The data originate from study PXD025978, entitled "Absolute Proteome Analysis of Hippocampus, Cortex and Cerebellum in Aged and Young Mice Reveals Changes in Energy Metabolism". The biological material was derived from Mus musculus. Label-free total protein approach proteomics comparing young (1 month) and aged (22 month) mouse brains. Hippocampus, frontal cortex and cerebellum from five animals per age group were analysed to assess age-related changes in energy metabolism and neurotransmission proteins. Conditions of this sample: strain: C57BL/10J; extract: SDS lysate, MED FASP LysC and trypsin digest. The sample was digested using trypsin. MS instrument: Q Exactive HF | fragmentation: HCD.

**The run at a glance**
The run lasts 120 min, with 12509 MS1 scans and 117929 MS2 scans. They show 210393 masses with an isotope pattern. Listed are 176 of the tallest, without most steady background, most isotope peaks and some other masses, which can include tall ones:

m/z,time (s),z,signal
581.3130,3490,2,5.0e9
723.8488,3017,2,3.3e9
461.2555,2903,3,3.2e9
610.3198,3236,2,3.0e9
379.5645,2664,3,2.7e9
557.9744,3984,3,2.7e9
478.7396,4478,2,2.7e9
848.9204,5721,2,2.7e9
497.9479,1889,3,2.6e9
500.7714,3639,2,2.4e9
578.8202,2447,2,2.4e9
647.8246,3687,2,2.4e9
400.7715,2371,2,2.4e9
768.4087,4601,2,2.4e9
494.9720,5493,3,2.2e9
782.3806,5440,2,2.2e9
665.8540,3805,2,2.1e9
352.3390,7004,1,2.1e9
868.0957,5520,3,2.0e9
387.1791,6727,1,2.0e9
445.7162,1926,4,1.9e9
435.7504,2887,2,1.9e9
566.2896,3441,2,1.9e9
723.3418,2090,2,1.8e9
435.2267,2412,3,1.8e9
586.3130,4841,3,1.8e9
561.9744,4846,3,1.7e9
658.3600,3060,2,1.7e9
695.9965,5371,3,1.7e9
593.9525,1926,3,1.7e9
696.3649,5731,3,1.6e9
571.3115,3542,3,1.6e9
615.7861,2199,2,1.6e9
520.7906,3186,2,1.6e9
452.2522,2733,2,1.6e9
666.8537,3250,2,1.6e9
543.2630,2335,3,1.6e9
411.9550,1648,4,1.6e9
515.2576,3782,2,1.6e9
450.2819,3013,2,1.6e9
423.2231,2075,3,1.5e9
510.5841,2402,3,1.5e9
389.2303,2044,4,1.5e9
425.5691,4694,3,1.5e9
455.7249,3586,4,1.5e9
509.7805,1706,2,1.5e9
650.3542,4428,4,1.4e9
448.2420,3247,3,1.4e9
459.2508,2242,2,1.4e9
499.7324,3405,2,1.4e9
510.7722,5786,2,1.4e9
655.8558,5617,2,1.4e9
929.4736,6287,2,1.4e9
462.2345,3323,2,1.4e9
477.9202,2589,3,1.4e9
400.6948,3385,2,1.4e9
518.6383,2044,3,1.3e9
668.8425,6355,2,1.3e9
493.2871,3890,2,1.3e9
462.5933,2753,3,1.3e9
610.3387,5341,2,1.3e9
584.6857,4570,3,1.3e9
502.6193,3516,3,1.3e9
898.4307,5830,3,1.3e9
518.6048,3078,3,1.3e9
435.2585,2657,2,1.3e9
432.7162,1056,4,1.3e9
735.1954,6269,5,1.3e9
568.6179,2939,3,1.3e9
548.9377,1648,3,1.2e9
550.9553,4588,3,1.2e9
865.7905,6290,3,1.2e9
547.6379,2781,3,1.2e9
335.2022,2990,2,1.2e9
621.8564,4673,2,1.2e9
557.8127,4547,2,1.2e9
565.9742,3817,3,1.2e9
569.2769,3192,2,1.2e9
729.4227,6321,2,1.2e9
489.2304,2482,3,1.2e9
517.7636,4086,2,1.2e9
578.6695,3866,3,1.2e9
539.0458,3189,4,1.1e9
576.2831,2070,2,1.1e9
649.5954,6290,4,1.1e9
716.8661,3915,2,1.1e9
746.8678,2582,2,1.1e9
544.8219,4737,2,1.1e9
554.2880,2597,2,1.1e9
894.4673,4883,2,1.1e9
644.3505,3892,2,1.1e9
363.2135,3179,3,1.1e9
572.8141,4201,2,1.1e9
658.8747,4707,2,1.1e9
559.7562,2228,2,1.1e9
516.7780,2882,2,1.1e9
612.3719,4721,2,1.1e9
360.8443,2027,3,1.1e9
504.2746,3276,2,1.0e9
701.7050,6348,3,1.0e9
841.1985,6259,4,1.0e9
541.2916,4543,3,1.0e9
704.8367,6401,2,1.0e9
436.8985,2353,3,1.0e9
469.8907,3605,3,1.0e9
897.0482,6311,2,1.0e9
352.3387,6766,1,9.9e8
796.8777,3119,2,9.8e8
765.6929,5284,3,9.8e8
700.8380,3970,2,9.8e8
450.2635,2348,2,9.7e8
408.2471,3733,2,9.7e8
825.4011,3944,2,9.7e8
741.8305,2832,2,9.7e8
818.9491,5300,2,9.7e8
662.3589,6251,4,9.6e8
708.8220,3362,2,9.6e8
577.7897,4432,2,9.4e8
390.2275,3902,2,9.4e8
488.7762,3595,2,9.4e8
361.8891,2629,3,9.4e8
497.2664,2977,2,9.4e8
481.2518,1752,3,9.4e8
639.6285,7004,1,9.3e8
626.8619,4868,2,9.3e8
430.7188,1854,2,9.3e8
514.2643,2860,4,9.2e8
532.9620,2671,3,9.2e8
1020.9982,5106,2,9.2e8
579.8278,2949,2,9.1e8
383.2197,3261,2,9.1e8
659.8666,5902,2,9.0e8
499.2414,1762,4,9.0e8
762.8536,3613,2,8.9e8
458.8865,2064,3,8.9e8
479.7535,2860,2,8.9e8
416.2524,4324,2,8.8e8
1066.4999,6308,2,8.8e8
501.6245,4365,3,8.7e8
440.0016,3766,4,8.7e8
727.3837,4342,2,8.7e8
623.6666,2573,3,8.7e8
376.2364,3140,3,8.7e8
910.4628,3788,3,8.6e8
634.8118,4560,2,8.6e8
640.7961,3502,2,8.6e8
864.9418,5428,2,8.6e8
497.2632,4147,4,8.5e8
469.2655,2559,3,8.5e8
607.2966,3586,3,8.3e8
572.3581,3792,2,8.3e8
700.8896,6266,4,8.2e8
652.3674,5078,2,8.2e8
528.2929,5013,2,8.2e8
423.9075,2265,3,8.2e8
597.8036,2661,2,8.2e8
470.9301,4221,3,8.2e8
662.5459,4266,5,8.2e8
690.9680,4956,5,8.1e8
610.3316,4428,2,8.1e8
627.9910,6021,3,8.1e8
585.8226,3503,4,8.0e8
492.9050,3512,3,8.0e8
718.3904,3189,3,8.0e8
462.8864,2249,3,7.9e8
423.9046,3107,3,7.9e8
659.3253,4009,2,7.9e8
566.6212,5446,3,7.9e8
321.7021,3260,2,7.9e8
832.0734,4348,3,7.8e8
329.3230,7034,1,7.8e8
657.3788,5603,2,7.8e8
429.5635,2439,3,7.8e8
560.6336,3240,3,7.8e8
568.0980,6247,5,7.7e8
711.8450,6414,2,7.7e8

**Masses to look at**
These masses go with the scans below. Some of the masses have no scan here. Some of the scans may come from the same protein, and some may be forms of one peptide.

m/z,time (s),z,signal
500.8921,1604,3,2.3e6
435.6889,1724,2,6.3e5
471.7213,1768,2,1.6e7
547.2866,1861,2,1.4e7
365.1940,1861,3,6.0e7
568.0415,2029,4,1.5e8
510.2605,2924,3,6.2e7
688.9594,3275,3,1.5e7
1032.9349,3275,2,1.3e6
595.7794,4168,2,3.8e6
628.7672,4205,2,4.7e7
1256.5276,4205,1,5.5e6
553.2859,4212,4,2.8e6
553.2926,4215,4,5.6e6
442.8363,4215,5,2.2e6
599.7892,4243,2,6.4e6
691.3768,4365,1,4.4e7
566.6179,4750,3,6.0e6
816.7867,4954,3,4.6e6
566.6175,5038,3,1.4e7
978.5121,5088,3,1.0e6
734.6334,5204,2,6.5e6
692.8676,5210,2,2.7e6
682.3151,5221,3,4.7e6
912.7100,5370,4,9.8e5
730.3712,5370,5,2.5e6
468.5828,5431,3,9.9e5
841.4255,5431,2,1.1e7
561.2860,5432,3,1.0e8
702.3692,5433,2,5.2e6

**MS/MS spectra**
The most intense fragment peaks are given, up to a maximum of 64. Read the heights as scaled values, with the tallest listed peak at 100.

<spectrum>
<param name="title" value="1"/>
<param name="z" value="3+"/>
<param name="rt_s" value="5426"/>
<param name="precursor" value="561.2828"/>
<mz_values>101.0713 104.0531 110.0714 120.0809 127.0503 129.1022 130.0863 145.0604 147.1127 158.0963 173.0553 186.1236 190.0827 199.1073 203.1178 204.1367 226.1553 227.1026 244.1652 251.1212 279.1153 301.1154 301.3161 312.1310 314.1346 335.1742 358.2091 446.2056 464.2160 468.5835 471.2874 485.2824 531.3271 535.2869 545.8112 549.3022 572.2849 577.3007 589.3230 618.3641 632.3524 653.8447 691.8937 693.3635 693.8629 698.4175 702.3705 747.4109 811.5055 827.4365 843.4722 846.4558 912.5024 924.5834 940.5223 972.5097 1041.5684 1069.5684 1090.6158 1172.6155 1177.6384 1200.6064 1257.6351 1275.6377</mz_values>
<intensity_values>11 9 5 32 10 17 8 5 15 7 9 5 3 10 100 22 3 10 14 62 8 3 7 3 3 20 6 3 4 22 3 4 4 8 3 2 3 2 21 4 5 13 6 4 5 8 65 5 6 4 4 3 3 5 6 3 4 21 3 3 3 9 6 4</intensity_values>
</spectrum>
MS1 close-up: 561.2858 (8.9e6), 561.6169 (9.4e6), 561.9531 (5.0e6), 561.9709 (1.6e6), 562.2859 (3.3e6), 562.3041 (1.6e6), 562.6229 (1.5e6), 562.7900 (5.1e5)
Candidate: FMPESPRFLLEMGK (prob. 90%)
Protein: Synaptic vesicle glycoprotein 2B (Sv2b, Q8BG39)
Peak assignments:
104.05 immonium M
120.08 immonium F
129.10 y1-H2O+
130.09 y1-NH3+
147.11 y1+
186.12 y2-H2O+
199.11 PE-CO internal
204.14 y2+
227.10 PE internal
251.12 a2+
279.12 b2+
314.13 PES internal
335.17 y3+
446.21 y4-H2O+
464.22 y4+
468.58 y12+++
545.81 y9++
577.30 y5+
589.32 y10++
653.84 y11++
693.36 y12-H2O++
693.86 y12-NH3++
702.37 y12++
1090.62 y9+
1177.64 y10+

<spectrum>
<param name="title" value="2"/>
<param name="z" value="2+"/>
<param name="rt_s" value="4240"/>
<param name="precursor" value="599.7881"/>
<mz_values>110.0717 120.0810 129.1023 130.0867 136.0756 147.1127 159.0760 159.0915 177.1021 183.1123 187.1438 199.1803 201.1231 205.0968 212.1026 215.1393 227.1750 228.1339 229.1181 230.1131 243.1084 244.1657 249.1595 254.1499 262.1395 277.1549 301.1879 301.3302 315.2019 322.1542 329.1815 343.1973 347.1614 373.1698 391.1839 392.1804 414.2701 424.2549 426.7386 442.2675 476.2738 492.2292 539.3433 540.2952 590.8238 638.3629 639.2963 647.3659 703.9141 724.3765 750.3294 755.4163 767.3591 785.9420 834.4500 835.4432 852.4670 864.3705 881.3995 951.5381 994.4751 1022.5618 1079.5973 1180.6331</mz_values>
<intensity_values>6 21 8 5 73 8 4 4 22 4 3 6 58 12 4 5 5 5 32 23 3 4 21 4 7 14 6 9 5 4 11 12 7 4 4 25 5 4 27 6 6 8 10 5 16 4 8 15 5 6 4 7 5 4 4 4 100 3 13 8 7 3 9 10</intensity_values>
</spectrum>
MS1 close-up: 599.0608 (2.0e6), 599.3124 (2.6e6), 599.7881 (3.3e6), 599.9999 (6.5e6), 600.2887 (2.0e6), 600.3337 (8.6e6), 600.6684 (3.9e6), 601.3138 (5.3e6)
Candidate: GFLNQFTEDK (prob. 99%)
Protein: Focal adhesion kinase 1 (Ptk2, P34152)
Peak assignments:
120.08 immonium F
129.10 y1-H2O+
130.09 y1-NH3+
147.11 y1+
177.10 a2+
205.10 b2+
262.14 y2+
373.17 y3-H2O+
391.18 y3+
492.23 y4+
639.30 y5+
750.33 y6-NH3+
767.36 y6+
864.37 y7-NH3+
881.40 y7+
994.48 y8+

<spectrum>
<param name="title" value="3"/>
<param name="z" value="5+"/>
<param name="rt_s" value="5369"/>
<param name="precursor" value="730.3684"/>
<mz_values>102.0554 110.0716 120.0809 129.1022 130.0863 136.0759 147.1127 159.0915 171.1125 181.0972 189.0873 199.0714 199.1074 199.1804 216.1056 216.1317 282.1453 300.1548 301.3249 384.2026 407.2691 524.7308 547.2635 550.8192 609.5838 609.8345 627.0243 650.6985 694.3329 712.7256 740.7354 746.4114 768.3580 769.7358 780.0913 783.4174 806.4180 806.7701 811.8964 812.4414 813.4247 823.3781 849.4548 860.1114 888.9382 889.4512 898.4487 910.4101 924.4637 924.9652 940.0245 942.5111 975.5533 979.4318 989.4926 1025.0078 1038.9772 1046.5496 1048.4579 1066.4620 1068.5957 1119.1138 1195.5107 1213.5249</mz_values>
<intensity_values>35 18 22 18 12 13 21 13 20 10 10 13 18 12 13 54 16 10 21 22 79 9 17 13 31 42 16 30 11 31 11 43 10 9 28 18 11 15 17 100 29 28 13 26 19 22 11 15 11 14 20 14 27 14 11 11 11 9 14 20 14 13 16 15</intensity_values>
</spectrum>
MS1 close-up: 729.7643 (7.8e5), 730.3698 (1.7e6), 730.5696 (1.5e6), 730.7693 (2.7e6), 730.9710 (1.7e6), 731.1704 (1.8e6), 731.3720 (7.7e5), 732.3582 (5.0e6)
Candidate: VFHYFESSSEPTTWASIIRHGDATDVRGIIQK (prob. 90%)
Protein: Focal adhesion kinase 1 (Ptk2, P34152)
Peak assignments:
102.06 immonium E
110.07 immonium H
120.08 immonium F
129.10 y1-H2O+
130.09 y1-NH3+
136.08 immonium Y
147.11 y1+
159.09 immonium W
171.11 GI internal
181.10 PT-H2O internal
199.11 PT internal
282.15 PTT-H2O internal
300.15 PTT internal
384.20 b3+
407.27 y7++
547.26 b4+
550.82 y10++
627.02 y17+++
650.70 y18+++
694.33 b5+
712.73 y19+++
746.41 y20+++
780.09 y21+++
783.42 y14++
812.44 y22+++
823.38 b6+
910.41 b7+
940.02 y17++
975.55 y18++
979.43 b8-H2O+
1066.46 b9-H2O+
1068.60 y19++
1119.11 y20++
1195.51 b10-H2O+
1213.52 b10+

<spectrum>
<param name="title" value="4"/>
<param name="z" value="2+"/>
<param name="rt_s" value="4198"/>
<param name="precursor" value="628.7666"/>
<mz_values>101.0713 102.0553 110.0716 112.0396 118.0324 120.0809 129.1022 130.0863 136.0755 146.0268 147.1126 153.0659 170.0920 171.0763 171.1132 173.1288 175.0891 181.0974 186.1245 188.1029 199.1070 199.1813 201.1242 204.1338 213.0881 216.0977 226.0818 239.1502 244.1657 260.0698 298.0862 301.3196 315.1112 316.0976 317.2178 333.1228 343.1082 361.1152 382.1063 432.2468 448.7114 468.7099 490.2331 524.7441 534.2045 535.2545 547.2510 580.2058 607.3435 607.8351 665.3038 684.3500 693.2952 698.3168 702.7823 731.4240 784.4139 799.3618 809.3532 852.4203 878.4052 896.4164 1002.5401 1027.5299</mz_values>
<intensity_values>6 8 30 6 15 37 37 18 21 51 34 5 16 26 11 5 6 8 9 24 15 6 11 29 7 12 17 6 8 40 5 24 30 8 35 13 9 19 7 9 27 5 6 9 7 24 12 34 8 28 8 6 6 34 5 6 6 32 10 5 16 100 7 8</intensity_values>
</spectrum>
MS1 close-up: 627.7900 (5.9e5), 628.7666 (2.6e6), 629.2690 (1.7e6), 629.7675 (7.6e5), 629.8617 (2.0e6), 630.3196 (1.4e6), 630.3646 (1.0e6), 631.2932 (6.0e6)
Candidate: (ac)-CNTPTYCDLGK (prob. 99%)
Protein: Non-selective voltage-gated ion channel VDAC3 (Vdac3, Q60931)
Peak assignments:
118.03 a1+
129.10 y1-H2O+
130.09 y1-NH3+
136.08 immonium Y
146.03 b1+
147.11 y1+
171.11 LG internal
181.10 TP-H2O internal
186.12 y2-H2O+
188.10 NT-CO internal
199.11 TP internal
204.13 y2+
216.10 NT internal
260.07 b2+
317.22 y3+
333.12 a3+
343.11 b3-H2O+
361.12 b3+
382.11 YCD internal
432.25 y4+
448.71 y8++
490.23 y9-H2O++
535.25 y5+
547.25 y10-H2O++
580.21 PTYCD internal
693.30 PTYCDL internal
698.32 y6+
799.36 y7+
878.41 y8-H2O+
896.42 y8+

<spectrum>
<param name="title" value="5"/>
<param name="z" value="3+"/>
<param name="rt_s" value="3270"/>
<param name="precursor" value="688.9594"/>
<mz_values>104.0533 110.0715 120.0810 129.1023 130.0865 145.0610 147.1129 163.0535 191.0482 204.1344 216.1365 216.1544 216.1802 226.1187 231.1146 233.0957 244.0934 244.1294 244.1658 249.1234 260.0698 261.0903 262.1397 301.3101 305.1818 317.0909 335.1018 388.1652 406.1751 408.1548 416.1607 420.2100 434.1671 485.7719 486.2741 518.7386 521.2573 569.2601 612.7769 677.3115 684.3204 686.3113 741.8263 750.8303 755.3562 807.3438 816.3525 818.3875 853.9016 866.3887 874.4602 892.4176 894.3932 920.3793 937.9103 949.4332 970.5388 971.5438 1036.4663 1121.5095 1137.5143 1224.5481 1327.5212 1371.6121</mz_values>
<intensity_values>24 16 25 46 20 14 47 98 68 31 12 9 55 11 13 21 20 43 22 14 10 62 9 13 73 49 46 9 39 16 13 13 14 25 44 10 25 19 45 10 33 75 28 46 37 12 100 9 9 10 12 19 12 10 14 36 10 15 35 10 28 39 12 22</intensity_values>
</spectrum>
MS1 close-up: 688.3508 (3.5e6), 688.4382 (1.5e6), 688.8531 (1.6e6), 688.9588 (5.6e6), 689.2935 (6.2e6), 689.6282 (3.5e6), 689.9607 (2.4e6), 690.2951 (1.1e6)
Candidate: SCSGVMEFSTSGHAYTDTGK (prob. 99%)
Protein: a variant or close relative of Non-selective voltage-gated ion channel VDAC3 (Vdac3, Q60931)
Peak assignments:
104.05 immonium M
110.07 immonium H
120.08 immonium F
129.10 y1-H2O+
130.09 y1-NH3+
145.06 SG internal
147.11 y1+
163.05 a2+
191.05 b2+
204.13 y2+
226.12 SGV-H2O internal
231.11 VM internal
233.10 ME-CO internal
244.13 SGV internal
260.07 b3-H2O+
261.09 ME internal
305.18 y3+
317.09 b4-H2O+
335.10 b4+
406.18 a5+
408.15 MEF internal
416.16 b5-H2O+
420.21 y4+
434.17 b5+
518.74 y10++
521.26 y5+
569.26 y11++
612.78 y12++
677.31 y13-H2O++
684.32 y6+
686.31 y13++
741.83 y14-H2O++
750.83 y14++
755.36 y7+
807.34 y15-H2O++
816.35 y15++
892.42 y8+
894.39 y17++
937.91 y18++
949.43 y9+
1036.47 y10+
1137.51 y11+
1224.55 y12+
1371.61 y13+

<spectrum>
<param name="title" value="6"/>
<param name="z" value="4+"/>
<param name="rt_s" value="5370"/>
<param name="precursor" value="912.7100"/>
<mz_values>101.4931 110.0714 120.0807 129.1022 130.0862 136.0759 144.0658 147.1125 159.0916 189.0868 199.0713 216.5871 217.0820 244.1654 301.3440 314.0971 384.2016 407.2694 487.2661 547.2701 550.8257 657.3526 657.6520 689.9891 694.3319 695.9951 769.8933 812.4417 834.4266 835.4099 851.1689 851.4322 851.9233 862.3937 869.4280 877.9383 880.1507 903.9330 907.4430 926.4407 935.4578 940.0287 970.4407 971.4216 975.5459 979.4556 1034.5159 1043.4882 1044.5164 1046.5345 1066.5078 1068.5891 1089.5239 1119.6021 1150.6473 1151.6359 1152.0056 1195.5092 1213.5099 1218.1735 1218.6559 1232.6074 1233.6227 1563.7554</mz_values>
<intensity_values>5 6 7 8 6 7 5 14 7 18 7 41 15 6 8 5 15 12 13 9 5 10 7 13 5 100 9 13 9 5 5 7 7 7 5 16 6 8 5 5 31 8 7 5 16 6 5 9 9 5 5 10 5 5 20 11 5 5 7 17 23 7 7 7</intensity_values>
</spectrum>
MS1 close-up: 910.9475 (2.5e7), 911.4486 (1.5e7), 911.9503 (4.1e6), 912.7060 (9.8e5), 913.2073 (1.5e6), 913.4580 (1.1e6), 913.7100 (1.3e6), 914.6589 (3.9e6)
The same neutral mass as scan 3, in a different charge state and at about the same time. The peaks in common include scan 3's b10+, y1+, y7++, y10++, y17++, y18++, y19++ and y22+++.
Candidate: VFHYFESSSEPTTWASIIRHGDATDVRGIIQK (prob. 90%)
Protein: Focal adhesion kinase 1 (Ptk2, P34152)
Peak assignments:
110.07 immonium H
120.08 immonium F
129.10 y1-H2O+
130.09 y1-NH3+
136.08 immonium Y
147.11 y1+
159.09 immonium W
384.20 b3+
407.27 y7++
547.27 b4+
550.83 y10++
694.33 b5+
812.44 y22+++
907.44 b24+++
940.03 y17++
975.55 y18++
1034.52 y28+++
1068.59 y19++
1195.51 b10-H2O+
1213.51 b10+
1218.17 y22++

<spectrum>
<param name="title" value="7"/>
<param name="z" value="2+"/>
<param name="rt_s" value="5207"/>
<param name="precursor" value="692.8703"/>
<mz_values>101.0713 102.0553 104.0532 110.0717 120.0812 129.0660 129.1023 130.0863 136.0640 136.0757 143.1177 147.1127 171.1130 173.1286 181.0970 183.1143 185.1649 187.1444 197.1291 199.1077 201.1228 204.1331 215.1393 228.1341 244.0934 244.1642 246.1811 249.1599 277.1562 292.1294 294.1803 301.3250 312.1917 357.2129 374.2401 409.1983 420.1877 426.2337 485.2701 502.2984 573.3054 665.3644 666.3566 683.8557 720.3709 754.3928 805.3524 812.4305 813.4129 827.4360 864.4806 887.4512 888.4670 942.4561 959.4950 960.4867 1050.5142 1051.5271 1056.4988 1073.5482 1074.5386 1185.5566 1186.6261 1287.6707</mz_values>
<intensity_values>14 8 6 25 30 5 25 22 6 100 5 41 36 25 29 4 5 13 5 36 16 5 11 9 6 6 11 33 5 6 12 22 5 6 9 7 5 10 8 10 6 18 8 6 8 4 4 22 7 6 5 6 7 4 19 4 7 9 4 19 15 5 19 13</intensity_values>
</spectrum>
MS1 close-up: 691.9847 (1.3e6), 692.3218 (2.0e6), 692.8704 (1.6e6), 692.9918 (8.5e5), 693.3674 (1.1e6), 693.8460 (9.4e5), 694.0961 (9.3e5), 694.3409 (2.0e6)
Candidate: PTLNFFYQQVK (prob. 90%)
Protein: Focal adhesion kinase 1 (Ptk2, P34152)
Peak assignments:
101.07 immonium Q
120.08 immonium F
129.10 y1-H2O+
130.09 y1-NH3+
136.08 immonium Y
147.11 y1+
171.11 a2+
181.10 b2-H2O+
187.14 TL-CO internal
197.13 TL-H2O internal
199.11 b2+
215.14 TL internal
228.13 LN internal
246.18 y2+
292.13 YQ internal
294.18 b3-H2O+
312.19 b3+
357.21 y3-NH3+
374.24 y3+
420.19 YQQ internal
426.23 b4+
485.27 y4-NH3+
502.30 y4+
573.31 b5+
665.36 y5+
683.86 parent-H2O++
720.37 b6+
812.43 y6+
959.50 y7+
1073.55 y8+
1186.63 y9+
1287.67 y10+

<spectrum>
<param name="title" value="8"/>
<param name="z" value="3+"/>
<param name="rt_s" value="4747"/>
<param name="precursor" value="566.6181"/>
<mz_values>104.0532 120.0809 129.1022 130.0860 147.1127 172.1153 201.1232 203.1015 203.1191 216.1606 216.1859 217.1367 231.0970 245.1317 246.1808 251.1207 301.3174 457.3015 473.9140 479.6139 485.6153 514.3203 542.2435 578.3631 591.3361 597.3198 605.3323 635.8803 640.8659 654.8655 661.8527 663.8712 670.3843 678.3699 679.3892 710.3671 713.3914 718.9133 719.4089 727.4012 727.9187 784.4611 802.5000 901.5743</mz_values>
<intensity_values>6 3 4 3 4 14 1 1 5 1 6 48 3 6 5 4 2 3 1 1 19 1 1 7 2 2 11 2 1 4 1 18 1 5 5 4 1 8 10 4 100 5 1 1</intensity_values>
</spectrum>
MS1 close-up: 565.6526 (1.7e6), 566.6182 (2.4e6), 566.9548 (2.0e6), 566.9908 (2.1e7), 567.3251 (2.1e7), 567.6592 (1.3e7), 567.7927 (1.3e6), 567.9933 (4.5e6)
Relative to scan 1, the neutral mass is about 16.01 Da heavier. The peaks in common include that scan's y1+. Moved by the same mass, divided by the ion's charge: scan 1's y10++ to 597.32, y11++ to 661.85, y12++ to 710.37, y12+++ to 473.91.
Candidate: FMPESPRFLLEM(ox)GK (prob. 90%)
Protein: Synaptic vesicle glycoprotein 2B (Sv2b, Q8BG39)
Peak assignments:
104.05 immonium M
120.08 immonium F
129.10 y1-H2O+
130.09 y1-NH3+
147.11 y1+
251.12 a2+
473.91 y12+++
597.32 y10++
661.85 y11++
678.37 y12-CH4SO++
710.37 y12++

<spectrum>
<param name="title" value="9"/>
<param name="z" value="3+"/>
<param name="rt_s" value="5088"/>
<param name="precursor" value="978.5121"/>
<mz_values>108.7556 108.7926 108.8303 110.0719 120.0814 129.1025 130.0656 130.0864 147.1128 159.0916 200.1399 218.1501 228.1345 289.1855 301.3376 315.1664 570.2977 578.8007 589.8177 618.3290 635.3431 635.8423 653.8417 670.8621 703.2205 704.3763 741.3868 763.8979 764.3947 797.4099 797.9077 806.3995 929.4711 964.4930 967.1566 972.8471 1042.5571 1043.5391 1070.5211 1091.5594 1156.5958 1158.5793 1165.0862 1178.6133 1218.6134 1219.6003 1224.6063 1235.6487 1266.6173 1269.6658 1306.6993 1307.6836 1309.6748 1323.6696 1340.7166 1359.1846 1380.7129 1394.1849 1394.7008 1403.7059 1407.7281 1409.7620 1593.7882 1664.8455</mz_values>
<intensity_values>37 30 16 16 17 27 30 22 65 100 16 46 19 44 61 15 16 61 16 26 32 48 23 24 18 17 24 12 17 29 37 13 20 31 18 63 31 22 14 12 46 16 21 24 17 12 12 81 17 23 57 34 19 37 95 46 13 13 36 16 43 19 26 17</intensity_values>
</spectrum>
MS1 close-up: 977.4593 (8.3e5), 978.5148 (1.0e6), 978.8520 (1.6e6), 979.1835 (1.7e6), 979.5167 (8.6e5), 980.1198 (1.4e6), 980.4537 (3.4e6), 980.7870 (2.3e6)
Candidate: VNERIETSINLAWTAGSNNTRFGIAAK (prob. 99%)
Protein: Non-selective voltage-gated ion channel VDAC3 (Vdac3, Q60931)
Peak assignments:
120.08 immonium F
129.10 y1-H2O+
130.09 y1-NH3+
147.11 y1+
159.09 immonium W
200.14 y2-H2O+
218.15 y2+
228.13 IN internal
289.19 y3+
315.17 a3+
570.30 b10-NH3++
578.80 b10++
589.82 y11++
618.33 y12++
635.34 b11++
635.84 b11++ isotope
653.84 y13++
670.86 b12++
704.38 y14++
741.39 b6+
763.90 b13++
764.39 b13++ isotope
797.41 y15++
797.91 y15++ isotope
929.47 b8+
972.85 parent-NH3+++
1042.56 b9+
1156.60 b10+
1178.61 y11+
1218.61 y12-NH3+
1235.65 y12+
1266.62 b23++
1269.67 b11+
1306.70 y13+
1323.67 b12-NH3+
1340.72 b12+
1407.73 y14+
1593.79 y15+
1664.85 y16+

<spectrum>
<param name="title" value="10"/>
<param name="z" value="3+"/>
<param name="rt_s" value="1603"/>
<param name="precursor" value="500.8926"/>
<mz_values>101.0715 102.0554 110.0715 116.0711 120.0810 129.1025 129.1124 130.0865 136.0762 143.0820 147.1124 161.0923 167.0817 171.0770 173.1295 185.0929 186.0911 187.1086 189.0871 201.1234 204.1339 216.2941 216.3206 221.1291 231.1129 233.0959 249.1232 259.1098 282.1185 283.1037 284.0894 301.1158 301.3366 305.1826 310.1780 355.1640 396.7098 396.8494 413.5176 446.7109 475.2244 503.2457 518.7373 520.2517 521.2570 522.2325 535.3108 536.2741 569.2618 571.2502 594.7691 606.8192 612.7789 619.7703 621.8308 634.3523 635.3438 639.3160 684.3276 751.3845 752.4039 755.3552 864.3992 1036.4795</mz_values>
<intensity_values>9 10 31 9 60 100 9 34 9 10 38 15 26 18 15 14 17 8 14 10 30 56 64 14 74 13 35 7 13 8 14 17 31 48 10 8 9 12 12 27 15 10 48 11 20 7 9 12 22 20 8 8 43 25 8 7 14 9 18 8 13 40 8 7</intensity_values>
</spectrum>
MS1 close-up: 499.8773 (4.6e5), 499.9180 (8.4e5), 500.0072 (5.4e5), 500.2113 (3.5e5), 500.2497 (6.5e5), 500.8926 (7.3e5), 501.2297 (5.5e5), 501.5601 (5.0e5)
Against scan 5, the neutral mass is about 564.20 Da lighter. The peaks in common include that scan's y3+, y5+, y6+, y7+, y10+, y10++, y11++ and y12++.
Candidate: EFSTSGHAYTDTGK (prob. 99%)
Protein: Non-selective voltage-gated ion channel VDAC3 (Vdac3, Q60931)
Peak assignments:
102.06 a1+
110.07 immonium H
120.08 immonium F
129.10 y1-H2O+
130.09 y1-NH3+
136.08 immonium Y
147.11 y1+
161.09 ST-CO internal
171.08 ST-H2O internal
187.11 y2-NH3+
189.09 ST internal
204.13 y2+
249.12 a2+
259.11 b2-H2O+
282.12 SGH internal
305.18 y3+
446.71 y8++
475.22 y9++
503.25 y5-H2O+
518.74 y10++
521.26 y5+
569.26 y11++
612.78 y12++
684.33 y6+
755.36 y7+
1036.48 y10+

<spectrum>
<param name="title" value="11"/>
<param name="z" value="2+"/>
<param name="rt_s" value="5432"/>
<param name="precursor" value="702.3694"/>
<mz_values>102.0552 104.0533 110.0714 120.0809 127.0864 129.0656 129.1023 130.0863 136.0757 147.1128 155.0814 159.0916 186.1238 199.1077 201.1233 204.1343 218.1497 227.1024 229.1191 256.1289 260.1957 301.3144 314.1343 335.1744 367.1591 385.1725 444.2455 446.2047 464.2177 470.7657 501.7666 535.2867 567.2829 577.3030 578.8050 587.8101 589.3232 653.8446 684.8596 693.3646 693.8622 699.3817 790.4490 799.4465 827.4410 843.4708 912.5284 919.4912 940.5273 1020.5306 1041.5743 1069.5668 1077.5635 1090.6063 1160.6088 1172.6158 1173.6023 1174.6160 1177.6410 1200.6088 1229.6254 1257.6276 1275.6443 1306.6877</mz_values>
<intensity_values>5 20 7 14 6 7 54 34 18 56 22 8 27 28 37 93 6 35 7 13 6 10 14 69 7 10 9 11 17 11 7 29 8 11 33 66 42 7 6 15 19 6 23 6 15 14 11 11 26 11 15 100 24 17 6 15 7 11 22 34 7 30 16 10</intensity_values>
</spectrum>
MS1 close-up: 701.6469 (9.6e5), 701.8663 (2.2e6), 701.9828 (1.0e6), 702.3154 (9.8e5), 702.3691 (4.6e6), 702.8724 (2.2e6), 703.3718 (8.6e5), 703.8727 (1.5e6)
Against scan 1, this peptide measures about 278.10 Da lighter. Shared peaks include that scan's y2+, y3+, y4+, y5+, y9+, y10+, y10++ and y11++.
Candidate: PESPRFLLEMGK (prob. 99%)
Protein: Synaptic vesicle glycoprotein 2B (Sv2b, Q8BG39)
Peak assignments:
102.06 immonium E
104.05 immonium M
120.08 immonium F
129.10 y1-H2O+
130.09 y1-NH3+
147.11 y1+
186.12 y2-H2O+
199.11 a2+
204.13 y2+
227.10 b2+
314.13 b3+
335.17 y3+
446.20 y4-H2O+
464.22 y4+
470.77 b8++
535.29 b9++
567.28 b5+
577.30 y5+
589.32 y10++
653.84 y11++
693.36 parent-H2O++
693.86 parent-NH3++
799.45 a7+
827.44 b7+
912.53 a8+
940.53 b8+
1041.57 a9+
1069.57 b9+
1090.61 y9+
1160.61 y10-NH3+
1172.62 a10+
1177.64 y10+
1200.61 b10+
1257.63 b11+
1306.69 y11+

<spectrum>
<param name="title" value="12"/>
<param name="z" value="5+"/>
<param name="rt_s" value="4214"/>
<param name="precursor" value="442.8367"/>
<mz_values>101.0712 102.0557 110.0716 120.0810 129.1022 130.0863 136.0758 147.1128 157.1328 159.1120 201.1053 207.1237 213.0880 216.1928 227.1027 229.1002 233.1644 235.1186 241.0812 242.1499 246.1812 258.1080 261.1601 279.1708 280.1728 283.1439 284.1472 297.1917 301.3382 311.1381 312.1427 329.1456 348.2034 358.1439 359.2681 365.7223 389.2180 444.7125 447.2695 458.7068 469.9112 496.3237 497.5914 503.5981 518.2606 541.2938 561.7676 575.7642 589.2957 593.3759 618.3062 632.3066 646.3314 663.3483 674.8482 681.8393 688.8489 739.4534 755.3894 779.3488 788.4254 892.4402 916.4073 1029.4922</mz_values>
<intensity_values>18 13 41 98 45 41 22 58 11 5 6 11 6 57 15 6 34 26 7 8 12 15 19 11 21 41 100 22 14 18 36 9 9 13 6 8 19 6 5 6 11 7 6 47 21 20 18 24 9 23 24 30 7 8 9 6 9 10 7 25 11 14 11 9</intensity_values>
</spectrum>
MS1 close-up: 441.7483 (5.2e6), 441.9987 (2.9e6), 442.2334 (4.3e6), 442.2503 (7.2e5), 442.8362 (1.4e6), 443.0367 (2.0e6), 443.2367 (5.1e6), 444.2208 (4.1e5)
Candidate: FLQEALTMRQFDHPHIVK (prob. 99%)
Protein: Focal adhesion kinase 1 (Ptk2, P34152)
Peak assignments:
101.07 immonium Q
102.06 immonium E
110.07 immonium H
120.08 immonium F
129.10 y1-H2O+
130.09 y1-NH3+
147.11 y1+
233.16 a2+
246.18 y2+
261.16 b2+
297.19 y5++
329.15 QEA internal
348.20 PHI internal
359.27 y3+
365.72 y6++
389.22 b3+
447.27 PHIV internal
469.91 y11+++
496.32 y4+
503.60 y12+++
518.26 b4+
541.29 y13+++
589.30 b5+
593.38 y5+

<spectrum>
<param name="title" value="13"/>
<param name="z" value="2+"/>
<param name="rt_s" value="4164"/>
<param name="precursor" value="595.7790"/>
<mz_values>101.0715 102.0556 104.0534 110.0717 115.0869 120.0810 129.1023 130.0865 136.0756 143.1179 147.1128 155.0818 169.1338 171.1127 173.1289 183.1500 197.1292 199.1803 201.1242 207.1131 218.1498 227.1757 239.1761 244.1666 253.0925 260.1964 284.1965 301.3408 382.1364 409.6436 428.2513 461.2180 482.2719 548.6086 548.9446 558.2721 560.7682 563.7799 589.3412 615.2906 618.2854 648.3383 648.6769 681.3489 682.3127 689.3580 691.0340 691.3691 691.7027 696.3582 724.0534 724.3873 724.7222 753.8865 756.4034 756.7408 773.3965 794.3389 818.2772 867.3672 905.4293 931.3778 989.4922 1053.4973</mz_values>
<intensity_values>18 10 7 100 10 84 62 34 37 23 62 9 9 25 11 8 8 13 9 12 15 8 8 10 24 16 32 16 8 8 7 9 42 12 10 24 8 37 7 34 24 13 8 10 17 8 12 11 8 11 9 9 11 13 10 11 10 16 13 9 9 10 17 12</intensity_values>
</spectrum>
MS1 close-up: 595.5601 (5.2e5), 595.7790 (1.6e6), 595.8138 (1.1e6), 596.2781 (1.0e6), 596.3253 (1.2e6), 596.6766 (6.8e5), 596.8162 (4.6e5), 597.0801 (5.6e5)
Candidate: HDEAW(diox)M(ox)ILK (prob. 85%)
Protein: Synaptic vesicle glycoprotein 2B (Sv2b, Q8BG39) (or a close relative)
Peak assignments:
102.06 immonium E
104.05 immonium M
110.07 immonium H
129.10 y1-H2O+
130.09 y1-NH3+
147.11 y1+
253.09 b2+
260.20 y2+
382.14 b3+
409.64 b6++
461.22 y7-NH3++
563.78 parent-CH4SO++
818.28 b6+
867.37 b7-CH4SO+
989.49 y8-CH4SO+
1053.50 y8+

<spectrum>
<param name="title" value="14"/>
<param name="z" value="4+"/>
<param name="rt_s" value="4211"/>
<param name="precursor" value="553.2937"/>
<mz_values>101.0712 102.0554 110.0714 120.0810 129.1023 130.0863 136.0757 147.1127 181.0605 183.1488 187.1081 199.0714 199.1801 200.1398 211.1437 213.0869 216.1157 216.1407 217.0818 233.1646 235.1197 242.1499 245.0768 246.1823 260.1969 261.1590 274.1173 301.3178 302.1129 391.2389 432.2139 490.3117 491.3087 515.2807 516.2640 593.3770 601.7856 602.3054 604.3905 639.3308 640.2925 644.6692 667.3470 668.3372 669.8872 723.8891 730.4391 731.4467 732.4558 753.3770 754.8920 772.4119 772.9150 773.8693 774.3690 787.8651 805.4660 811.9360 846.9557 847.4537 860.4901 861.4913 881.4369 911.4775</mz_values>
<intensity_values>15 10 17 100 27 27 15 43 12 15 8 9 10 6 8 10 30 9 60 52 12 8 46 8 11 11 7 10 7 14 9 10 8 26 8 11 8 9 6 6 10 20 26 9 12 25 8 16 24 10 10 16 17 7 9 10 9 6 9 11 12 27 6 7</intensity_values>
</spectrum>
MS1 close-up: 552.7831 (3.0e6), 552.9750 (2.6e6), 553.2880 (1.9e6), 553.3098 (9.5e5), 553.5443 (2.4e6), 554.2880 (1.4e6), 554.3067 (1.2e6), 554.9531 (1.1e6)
The same neutral mass as scan 12, in a different charge state and at about the same time. Shared peaks include scan 12's b2+, y1+, y2+ and y5+.
Candidate: FLQEALTMRQFDHPHIVK (prob. 90%)
Protein: Focal adhesion kinase 1 (Ptk2, P34152)
Peak assignments:
101.07 immonium Q
102.06 immonium E
110.07 immonium H
120.08 immonium F
129.10 y1-H2O+
130.09 y1-NH3+
147.11 y1+
233.16 a2+
246.18 y2+
261.16 b2+
593.38 y5+
730.44 y6+
754.89 y12++
846.96 y14++
847.45 y14++ isotope
911.48 y15++

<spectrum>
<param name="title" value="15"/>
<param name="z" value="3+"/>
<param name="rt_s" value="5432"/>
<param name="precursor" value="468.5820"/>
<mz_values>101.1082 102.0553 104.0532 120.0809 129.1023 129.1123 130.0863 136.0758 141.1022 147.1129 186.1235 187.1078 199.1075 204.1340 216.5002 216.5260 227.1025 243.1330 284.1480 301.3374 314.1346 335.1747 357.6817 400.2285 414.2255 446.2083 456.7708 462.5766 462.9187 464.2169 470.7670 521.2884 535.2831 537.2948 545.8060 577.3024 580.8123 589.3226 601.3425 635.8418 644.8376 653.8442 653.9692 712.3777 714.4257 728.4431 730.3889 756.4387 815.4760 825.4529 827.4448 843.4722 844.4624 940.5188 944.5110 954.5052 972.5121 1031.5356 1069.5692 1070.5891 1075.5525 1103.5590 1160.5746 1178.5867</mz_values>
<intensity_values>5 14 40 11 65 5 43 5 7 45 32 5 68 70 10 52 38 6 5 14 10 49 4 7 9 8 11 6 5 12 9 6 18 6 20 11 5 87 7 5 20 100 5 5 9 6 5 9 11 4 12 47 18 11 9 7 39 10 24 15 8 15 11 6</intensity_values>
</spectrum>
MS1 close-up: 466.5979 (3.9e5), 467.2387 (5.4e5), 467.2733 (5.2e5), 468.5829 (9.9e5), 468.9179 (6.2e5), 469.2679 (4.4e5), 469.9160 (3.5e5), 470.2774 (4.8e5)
The same neutral mass as scan 11, in a different charge state and at about the same time. Shared peaks include scan 11's b9++, y1+, y2+, y3+, y4+, y5+, y10++ and y11++.
Candidate: PESPRFLLEMGK (prob. 99%)
Protein: Synaptic vesicle glycoprotein 2B (Sv2b, Q8BG39)
Peak assignments:
101.11 immonium K
102.06 immonium E
104.05 immonium M
120.08 immonium F
129.10 y1-H2O+
129.11 immonium R
130.09 y1-NH3+
147.11 y1+
186.12 y2-H2O+
187.11 y2-NH3+
199.11 a2+
204.13 y2+
227.10 b2+
243.13 LE internal
284.15 b5++
314.13 b3+
335.17 y3+
357.68 b6++
414.23 b7++
446.21 y4-H2O+
462.58 parent-H2O+++
464.22 y4+
470.77 b8++
535.28 b9++
537.29 y9-NH3++
545.81 y9++
577.30 y5+
580.81 y10-NH3++
589.32 y10++
644.84 y11-H2O++
653.84 y11++
756.44 PRFLLE internal
827.44 b7+
940.52 b8+
1069.57 b9+

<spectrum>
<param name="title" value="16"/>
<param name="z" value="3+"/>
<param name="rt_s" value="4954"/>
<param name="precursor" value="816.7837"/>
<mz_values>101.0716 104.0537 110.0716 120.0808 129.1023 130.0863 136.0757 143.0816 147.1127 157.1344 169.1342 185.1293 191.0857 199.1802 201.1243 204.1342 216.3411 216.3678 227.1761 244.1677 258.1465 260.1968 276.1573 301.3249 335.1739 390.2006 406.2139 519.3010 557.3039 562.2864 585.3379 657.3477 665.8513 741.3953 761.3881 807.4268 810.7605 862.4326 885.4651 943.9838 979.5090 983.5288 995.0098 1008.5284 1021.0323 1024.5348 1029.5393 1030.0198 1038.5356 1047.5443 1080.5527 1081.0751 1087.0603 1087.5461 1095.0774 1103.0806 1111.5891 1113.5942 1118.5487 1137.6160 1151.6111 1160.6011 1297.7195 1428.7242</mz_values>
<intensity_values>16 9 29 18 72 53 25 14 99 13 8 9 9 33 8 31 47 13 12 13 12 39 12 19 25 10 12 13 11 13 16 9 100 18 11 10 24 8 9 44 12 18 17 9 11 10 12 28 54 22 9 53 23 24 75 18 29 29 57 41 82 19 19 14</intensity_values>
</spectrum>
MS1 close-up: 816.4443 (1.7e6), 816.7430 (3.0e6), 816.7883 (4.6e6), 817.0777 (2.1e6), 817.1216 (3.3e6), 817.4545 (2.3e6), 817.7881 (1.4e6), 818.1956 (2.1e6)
Candidate: LIQQTFRQFANLNREESILK (prob. 90%)
Protein: Focal adhesion kinase 1 (Ptk2, P34152)
Peak assignments:
101.07 immonium Q
120.08 immonium F
129.10 y1-H2O+
130.09 y1-NH3+
147.11 y1+
199.18 a2+
201.12 SI internal
227.18 b2+
260.20 y2+
665.85 b11-NH3++
741.40 y18+++
983.53 y16++
995.01 b16++
1029.54 b17-H2O++
1030.02 b17-NH3++
1038.54 b17++
1095.08 b18++
1103.08 y18-NH3++
1111.59 y18++
1151.61 b19++

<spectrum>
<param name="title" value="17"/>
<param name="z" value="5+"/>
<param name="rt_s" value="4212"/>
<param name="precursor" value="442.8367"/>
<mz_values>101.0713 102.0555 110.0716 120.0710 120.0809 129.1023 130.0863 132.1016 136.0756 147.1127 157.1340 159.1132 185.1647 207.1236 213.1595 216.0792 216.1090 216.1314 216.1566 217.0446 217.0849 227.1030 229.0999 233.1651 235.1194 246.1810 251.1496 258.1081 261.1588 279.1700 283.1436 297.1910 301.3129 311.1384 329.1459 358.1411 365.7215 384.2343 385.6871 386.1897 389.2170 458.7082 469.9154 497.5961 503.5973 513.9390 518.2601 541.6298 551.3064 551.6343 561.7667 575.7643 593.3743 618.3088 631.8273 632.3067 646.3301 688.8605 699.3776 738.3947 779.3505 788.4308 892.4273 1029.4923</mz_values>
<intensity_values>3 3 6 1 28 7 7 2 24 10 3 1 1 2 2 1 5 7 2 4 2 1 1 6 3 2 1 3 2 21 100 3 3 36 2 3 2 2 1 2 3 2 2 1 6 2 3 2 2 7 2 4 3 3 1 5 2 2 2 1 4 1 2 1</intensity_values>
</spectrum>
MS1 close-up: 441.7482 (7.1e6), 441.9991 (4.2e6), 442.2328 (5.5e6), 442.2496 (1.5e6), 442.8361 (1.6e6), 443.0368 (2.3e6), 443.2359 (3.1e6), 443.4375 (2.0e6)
Same precursor as scan 12 and at about the same time. Recurring here: that scan's b4+, y1+, y2+, y5+, y5++, y6++, y11+++ and y12+++.
Candidate: FLQEALTMRQFDHPHIVK (prob. 99%)
Protein: Focal adhesion kinase 1 (Ptk2, P34152)
Peak assignments:
101.07 immonium Q
102.06 immonium E
110.07 immonium H
120.08 immonium F
129.10 y1-H2O+
130.09 y1-NH3+
147.11 y1+
233.17 a2+
246.18 y2+
261.16 b2+
297.19 y5++
329.15 QEA internal
365.72 y6++
389.22 b3+
469.92 y11+++
503.60 y12+++
518.26 b4+
593.37 y5+

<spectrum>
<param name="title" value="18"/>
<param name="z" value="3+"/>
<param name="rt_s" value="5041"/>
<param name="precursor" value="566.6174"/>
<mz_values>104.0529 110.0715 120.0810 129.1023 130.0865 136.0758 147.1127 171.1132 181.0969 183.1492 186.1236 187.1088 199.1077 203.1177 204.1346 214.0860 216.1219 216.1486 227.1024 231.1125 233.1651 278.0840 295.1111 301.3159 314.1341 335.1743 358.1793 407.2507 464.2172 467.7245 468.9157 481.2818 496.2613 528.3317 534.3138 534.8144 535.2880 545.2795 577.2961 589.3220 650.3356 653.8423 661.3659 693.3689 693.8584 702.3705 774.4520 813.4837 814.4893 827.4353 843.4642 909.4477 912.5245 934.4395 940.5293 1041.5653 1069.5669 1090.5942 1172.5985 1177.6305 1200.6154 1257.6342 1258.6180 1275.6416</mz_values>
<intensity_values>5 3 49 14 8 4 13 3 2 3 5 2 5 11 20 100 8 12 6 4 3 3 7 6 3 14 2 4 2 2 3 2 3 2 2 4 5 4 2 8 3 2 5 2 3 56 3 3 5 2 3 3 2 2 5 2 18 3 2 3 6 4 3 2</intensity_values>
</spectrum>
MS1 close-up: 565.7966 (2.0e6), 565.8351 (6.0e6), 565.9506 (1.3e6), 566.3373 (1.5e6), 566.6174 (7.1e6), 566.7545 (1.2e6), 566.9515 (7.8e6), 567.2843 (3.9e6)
Against scan 1, this peptide measures about 16.00 Da heavier. Recurring here: that scan's y2+, y3+, y4+, y5+, y10+, y10++, y11++ and y12++. Moved by the same mass: scan 1's b2+ to 295.11.
Candidate: FM(ox)PESPRFLLEMGK (prob. 99%)
Protein: Synaptic vesicle glycoprotein 2B (Sv2b, Q8BG39)
Peak assignments:
104.05 immonium M
120.08 immonium F
129.10 y1-H2O+
130.09 y1-NH3+
147.11 y1+
186.12 y2-H2O+
187.11 y2-NH3+
204.13 y2+
231.11 b2-CH4SO+
295.11 b2+
314.13 PES internal
335.17 y3+
464.22 y4+
577.30 y5+
589.32 y10++
653.84 y11++
693.37 y12-H2O++
693.86 y12-NH3++
702.37 y12++
1177.63 y10+

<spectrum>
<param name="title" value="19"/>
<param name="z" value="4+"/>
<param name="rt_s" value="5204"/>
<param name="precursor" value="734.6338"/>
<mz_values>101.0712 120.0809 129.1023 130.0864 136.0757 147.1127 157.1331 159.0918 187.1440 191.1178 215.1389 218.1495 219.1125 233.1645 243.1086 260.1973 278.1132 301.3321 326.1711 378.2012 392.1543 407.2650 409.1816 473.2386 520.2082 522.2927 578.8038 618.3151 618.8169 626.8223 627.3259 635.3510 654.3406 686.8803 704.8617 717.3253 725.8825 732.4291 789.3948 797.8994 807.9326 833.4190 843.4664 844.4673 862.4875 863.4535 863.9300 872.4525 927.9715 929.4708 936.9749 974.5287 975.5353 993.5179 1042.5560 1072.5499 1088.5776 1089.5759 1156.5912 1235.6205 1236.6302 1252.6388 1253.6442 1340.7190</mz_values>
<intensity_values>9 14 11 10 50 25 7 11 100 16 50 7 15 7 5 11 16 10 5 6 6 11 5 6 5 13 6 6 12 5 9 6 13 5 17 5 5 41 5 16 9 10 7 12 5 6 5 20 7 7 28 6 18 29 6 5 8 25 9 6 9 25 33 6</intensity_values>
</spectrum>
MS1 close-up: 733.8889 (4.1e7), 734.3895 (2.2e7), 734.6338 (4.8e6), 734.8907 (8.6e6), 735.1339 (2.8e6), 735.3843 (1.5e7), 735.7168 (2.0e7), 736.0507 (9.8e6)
Candidate: VNERIETSINLAWTAGSN(deam)NTRFGIAAK at M+1 (prob. 55%); alternatively VNERIETSINLAWTAGSNN(deam)TRFGIAAK at M+1 (prob. 35%)
Protein: Non-selective voltage-gated ion channel VDAC3 (Vdac3, Q60931)
Peak assignments (top candidate):
120.08 immonium F
129.10 y1-H2O+
130.09 y1-NH3+
147.11 y1+
159.09 immonium W
218.15 y2+
578.80 b10++
618.82 y12++
626.82 b11-NH3++
627.33 b11-NH3++ isotope
635.35 b11++
654.34 y13++
704.86 y14++
789.39 y15-NH3++
797.90 y15++
833.42 y16++
929.47 b8+
1042.56 b9+
1088.58 y21-H2O++
1156.59 b10+
1236.63 y12+
1252.64 b11-NH3+
1253.64 b11-NH3+ isotope
1340.72 b12+

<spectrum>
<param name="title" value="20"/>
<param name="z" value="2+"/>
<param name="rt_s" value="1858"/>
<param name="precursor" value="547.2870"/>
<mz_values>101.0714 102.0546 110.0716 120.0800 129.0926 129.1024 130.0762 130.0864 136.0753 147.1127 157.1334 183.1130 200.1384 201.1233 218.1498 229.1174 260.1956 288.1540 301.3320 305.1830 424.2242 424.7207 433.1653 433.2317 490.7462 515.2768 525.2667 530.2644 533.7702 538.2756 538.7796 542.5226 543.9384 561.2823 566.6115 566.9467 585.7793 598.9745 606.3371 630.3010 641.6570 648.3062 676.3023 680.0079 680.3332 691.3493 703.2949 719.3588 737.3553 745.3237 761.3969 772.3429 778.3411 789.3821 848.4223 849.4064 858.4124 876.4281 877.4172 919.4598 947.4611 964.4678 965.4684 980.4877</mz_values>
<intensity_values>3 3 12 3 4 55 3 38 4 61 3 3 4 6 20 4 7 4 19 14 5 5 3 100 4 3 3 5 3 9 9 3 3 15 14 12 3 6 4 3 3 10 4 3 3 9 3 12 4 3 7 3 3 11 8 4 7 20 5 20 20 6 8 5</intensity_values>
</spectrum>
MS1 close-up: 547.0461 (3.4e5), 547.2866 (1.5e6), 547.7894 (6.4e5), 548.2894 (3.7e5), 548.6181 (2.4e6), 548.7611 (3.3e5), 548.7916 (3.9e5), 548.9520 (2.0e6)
Candidate: LDCRTSLSAK (prob. 99%)
Protein: Non-selective voltage-gated ion channel VDAC3 (Vdac3, Q60931)
Peak assignments:
129.10 y1-H2O+
130.09 y1-NH3+
147.11 y1+
200.14 y2-H2O+
201.12 a2+
218.15 y2+
229.12 b2+
288.15 y3-NH3+
305.18 y3+
424.22 y8-H2O++
424.72 y8-NH3++
433.23 y8++
490.75 y9++
538.28 parent-H2O++
538.78 parent-NH3++
606.34 y6+
676.30 b6+
761.40 a7+
789.38 b7+
848.42 y8-NH3+
858.41 b8-H2O+
876.43 b8+
919.46 a9+
947.46 b9+
980.49 y9+

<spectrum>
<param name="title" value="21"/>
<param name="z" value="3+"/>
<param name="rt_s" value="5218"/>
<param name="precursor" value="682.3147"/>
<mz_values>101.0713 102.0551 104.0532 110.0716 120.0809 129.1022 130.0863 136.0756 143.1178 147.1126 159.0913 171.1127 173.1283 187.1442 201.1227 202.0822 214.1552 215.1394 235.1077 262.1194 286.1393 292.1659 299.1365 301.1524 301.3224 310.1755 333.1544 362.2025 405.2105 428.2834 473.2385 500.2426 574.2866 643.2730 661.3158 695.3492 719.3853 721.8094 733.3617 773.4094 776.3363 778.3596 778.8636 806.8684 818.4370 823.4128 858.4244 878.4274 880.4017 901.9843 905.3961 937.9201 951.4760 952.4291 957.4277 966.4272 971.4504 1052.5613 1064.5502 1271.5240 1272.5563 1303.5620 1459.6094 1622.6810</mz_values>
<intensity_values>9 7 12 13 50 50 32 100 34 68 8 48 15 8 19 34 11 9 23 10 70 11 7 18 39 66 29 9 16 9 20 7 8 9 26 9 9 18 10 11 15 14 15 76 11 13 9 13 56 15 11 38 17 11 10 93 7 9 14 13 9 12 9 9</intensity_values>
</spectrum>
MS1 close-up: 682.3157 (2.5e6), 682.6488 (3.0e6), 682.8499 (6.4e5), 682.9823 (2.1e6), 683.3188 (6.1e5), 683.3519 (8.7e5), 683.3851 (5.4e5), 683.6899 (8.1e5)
Candidate: LGDFGLSRYMEDSTYYK (prob. 99%)
Protein: Focal adhesion kinase 1 (Ptk2, P34152)
Peak assignments:
102.06 immonium E
104.05 immonium M
120.08 immonium F
129.10 y1-H2O+
130.09 y1-NH3+
136.08 immonium Y
143.12 a2+
147.11 y1+
171.11 b2+
173.13 LS-CO internal
201.12 LS internal
286.14 b3+
292.17 y2-H2O+
310.18 y2+
405.21 FGLS internal
473.24 y3+
574.29 y4+
661.32 y5+
721.81 y11++
778.36 y12++
778.86 y12++ isotope
806.87 y13++
880.40 y14++
905.40 y7+
937.92 y15++
957.43 y16-H2O++
966.43 y16++

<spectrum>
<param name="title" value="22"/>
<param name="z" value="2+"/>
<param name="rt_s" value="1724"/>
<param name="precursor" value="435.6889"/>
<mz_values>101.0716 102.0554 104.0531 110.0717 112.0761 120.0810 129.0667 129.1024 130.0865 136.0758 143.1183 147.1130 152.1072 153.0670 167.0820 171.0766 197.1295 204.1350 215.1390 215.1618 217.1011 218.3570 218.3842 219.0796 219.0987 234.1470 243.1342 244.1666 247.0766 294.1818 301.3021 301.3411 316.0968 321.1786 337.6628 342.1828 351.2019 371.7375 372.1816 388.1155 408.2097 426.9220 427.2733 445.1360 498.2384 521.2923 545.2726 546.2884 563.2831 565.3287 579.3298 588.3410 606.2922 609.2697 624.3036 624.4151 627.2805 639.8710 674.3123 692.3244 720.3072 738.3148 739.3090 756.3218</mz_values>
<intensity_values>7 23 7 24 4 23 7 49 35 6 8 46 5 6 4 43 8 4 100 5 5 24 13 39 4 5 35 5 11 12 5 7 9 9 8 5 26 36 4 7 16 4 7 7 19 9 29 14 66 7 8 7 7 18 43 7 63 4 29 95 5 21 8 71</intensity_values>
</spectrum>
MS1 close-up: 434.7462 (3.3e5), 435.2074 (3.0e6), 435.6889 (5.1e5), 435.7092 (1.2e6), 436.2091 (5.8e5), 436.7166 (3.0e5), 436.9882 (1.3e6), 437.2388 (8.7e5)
Candidate: DMCLSSSK (prob. 99%)
Protein: Synaptic vesicle glycoprotein 2B (Sv2b, Q8BG39)
Peak assignments:
104.05 immonium M
129.10 y1-H2O+
130.09 y1-NH3+
147.11 y1+
219.08 a2+
234.15 y2+
247.08 b2+
321.18 y3+
408.21 y4+
521.29 y5+
606.29 y6-H2O+
624.30 y6+
738.31 y7-NH3+

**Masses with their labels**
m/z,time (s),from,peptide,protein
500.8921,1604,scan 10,EFSTSGHAYTDTGK,Vdac3
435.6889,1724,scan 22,DMCLSSSK,Sv2b
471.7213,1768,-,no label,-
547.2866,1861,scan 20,LDCRTSLSAK,Vdac3
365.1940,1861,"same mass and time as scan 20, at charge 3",LDCRTSLSAK,Vdac3
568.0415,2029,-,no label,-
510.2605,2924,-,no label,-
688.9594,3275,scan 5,SCSGVMEFSTSGHAYTDTGK,a variant or close relative of Vdac3
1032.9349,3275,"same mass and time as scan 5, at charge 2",SCSGVMEFSTSGHAYTDTGK,a variant or close relative of Vdac3
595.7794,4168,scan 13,HDEAW(diox)M(ox)ILK,Sv2b (or a close relative)
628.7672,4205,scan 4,(ac)-CNTPTYCDLGK,Vdac3
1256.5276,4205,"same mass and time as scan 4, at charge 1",(ac)-CNTPTYCDLGK,Vdac3
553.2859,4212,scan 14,FLQEALTMRQFDHPHIVK,Ptk2
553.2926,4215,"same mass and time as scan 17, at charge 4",FLQEALTMRQFDHPHIVK,Ptk2
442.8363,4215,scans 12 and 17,FLQEALTMRQFDHPHIVK,Ptk2
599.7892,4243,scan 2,GFLNQFTEDK,Ptk2
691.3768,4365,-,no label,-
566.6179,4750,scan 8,FMPESPRFLLEM(ox)GK,Sv2b
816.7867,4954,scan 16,LIQQTFRQFANLNREESILK,Ptk2
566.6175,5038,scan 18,FM(ox)PESPRFLLEMGK,Sv2b
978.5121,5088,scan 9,VNERIETSINLAWTAGSNNTRFGIAAK,Vdac3
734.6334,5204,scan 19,VNERIETSINLAWTAGSN(deam)NTRFGIAAK at M+1 (uncertain),Vdac3
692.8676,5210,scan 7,PTLNFFYQQVK,Ptk2
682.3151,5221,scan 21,LGDFGLSRYMEDSTYYK,Ptk2
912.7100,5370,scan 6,VFHYFESSSEPTTWASIIRHGDATDVRGIIQK,Ptk2
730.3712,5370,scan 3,VFHYFESSSEPTTWASIIRHGDATDVRGIIQK,Ptk2
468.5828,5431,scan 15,PESPRFLLEMGK,Sv2b
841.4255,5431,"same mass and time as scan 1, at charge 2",FMPESPRFLLEMGK,Sv2b
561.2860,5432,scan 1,FMPESPRFLLEMGK,Sv2b
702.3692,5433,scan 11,PESPRFLLEMGK,Sv2b

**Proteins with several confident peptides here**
- Scans 1, 8, 11, 13, 15, 18 and 22: 4 peptides of Synaptic vesicle glycoprotein 2B (Sv2b, Q8BG39). These scans cover residues 139-146 and 296-318 of its 683 residues. 1 of the peptides could also come from a close relative.
- Scans 2, 3, 6, 7, 12, 14, 16, 17 and 21: 6 peptides of Focal adhesion kinase 1 (Ptk2, P34152). These scans cover residues 39-70, 132-152, 223-242, 468-485 and 562-578 of its 1052 residues.
- Scans 4, 5, 9, 10, 19 and 20: 5 peptides of Non-selective voltage-gated ion channel VDAC3 (Vdac3, Q60931) or of its close relatives.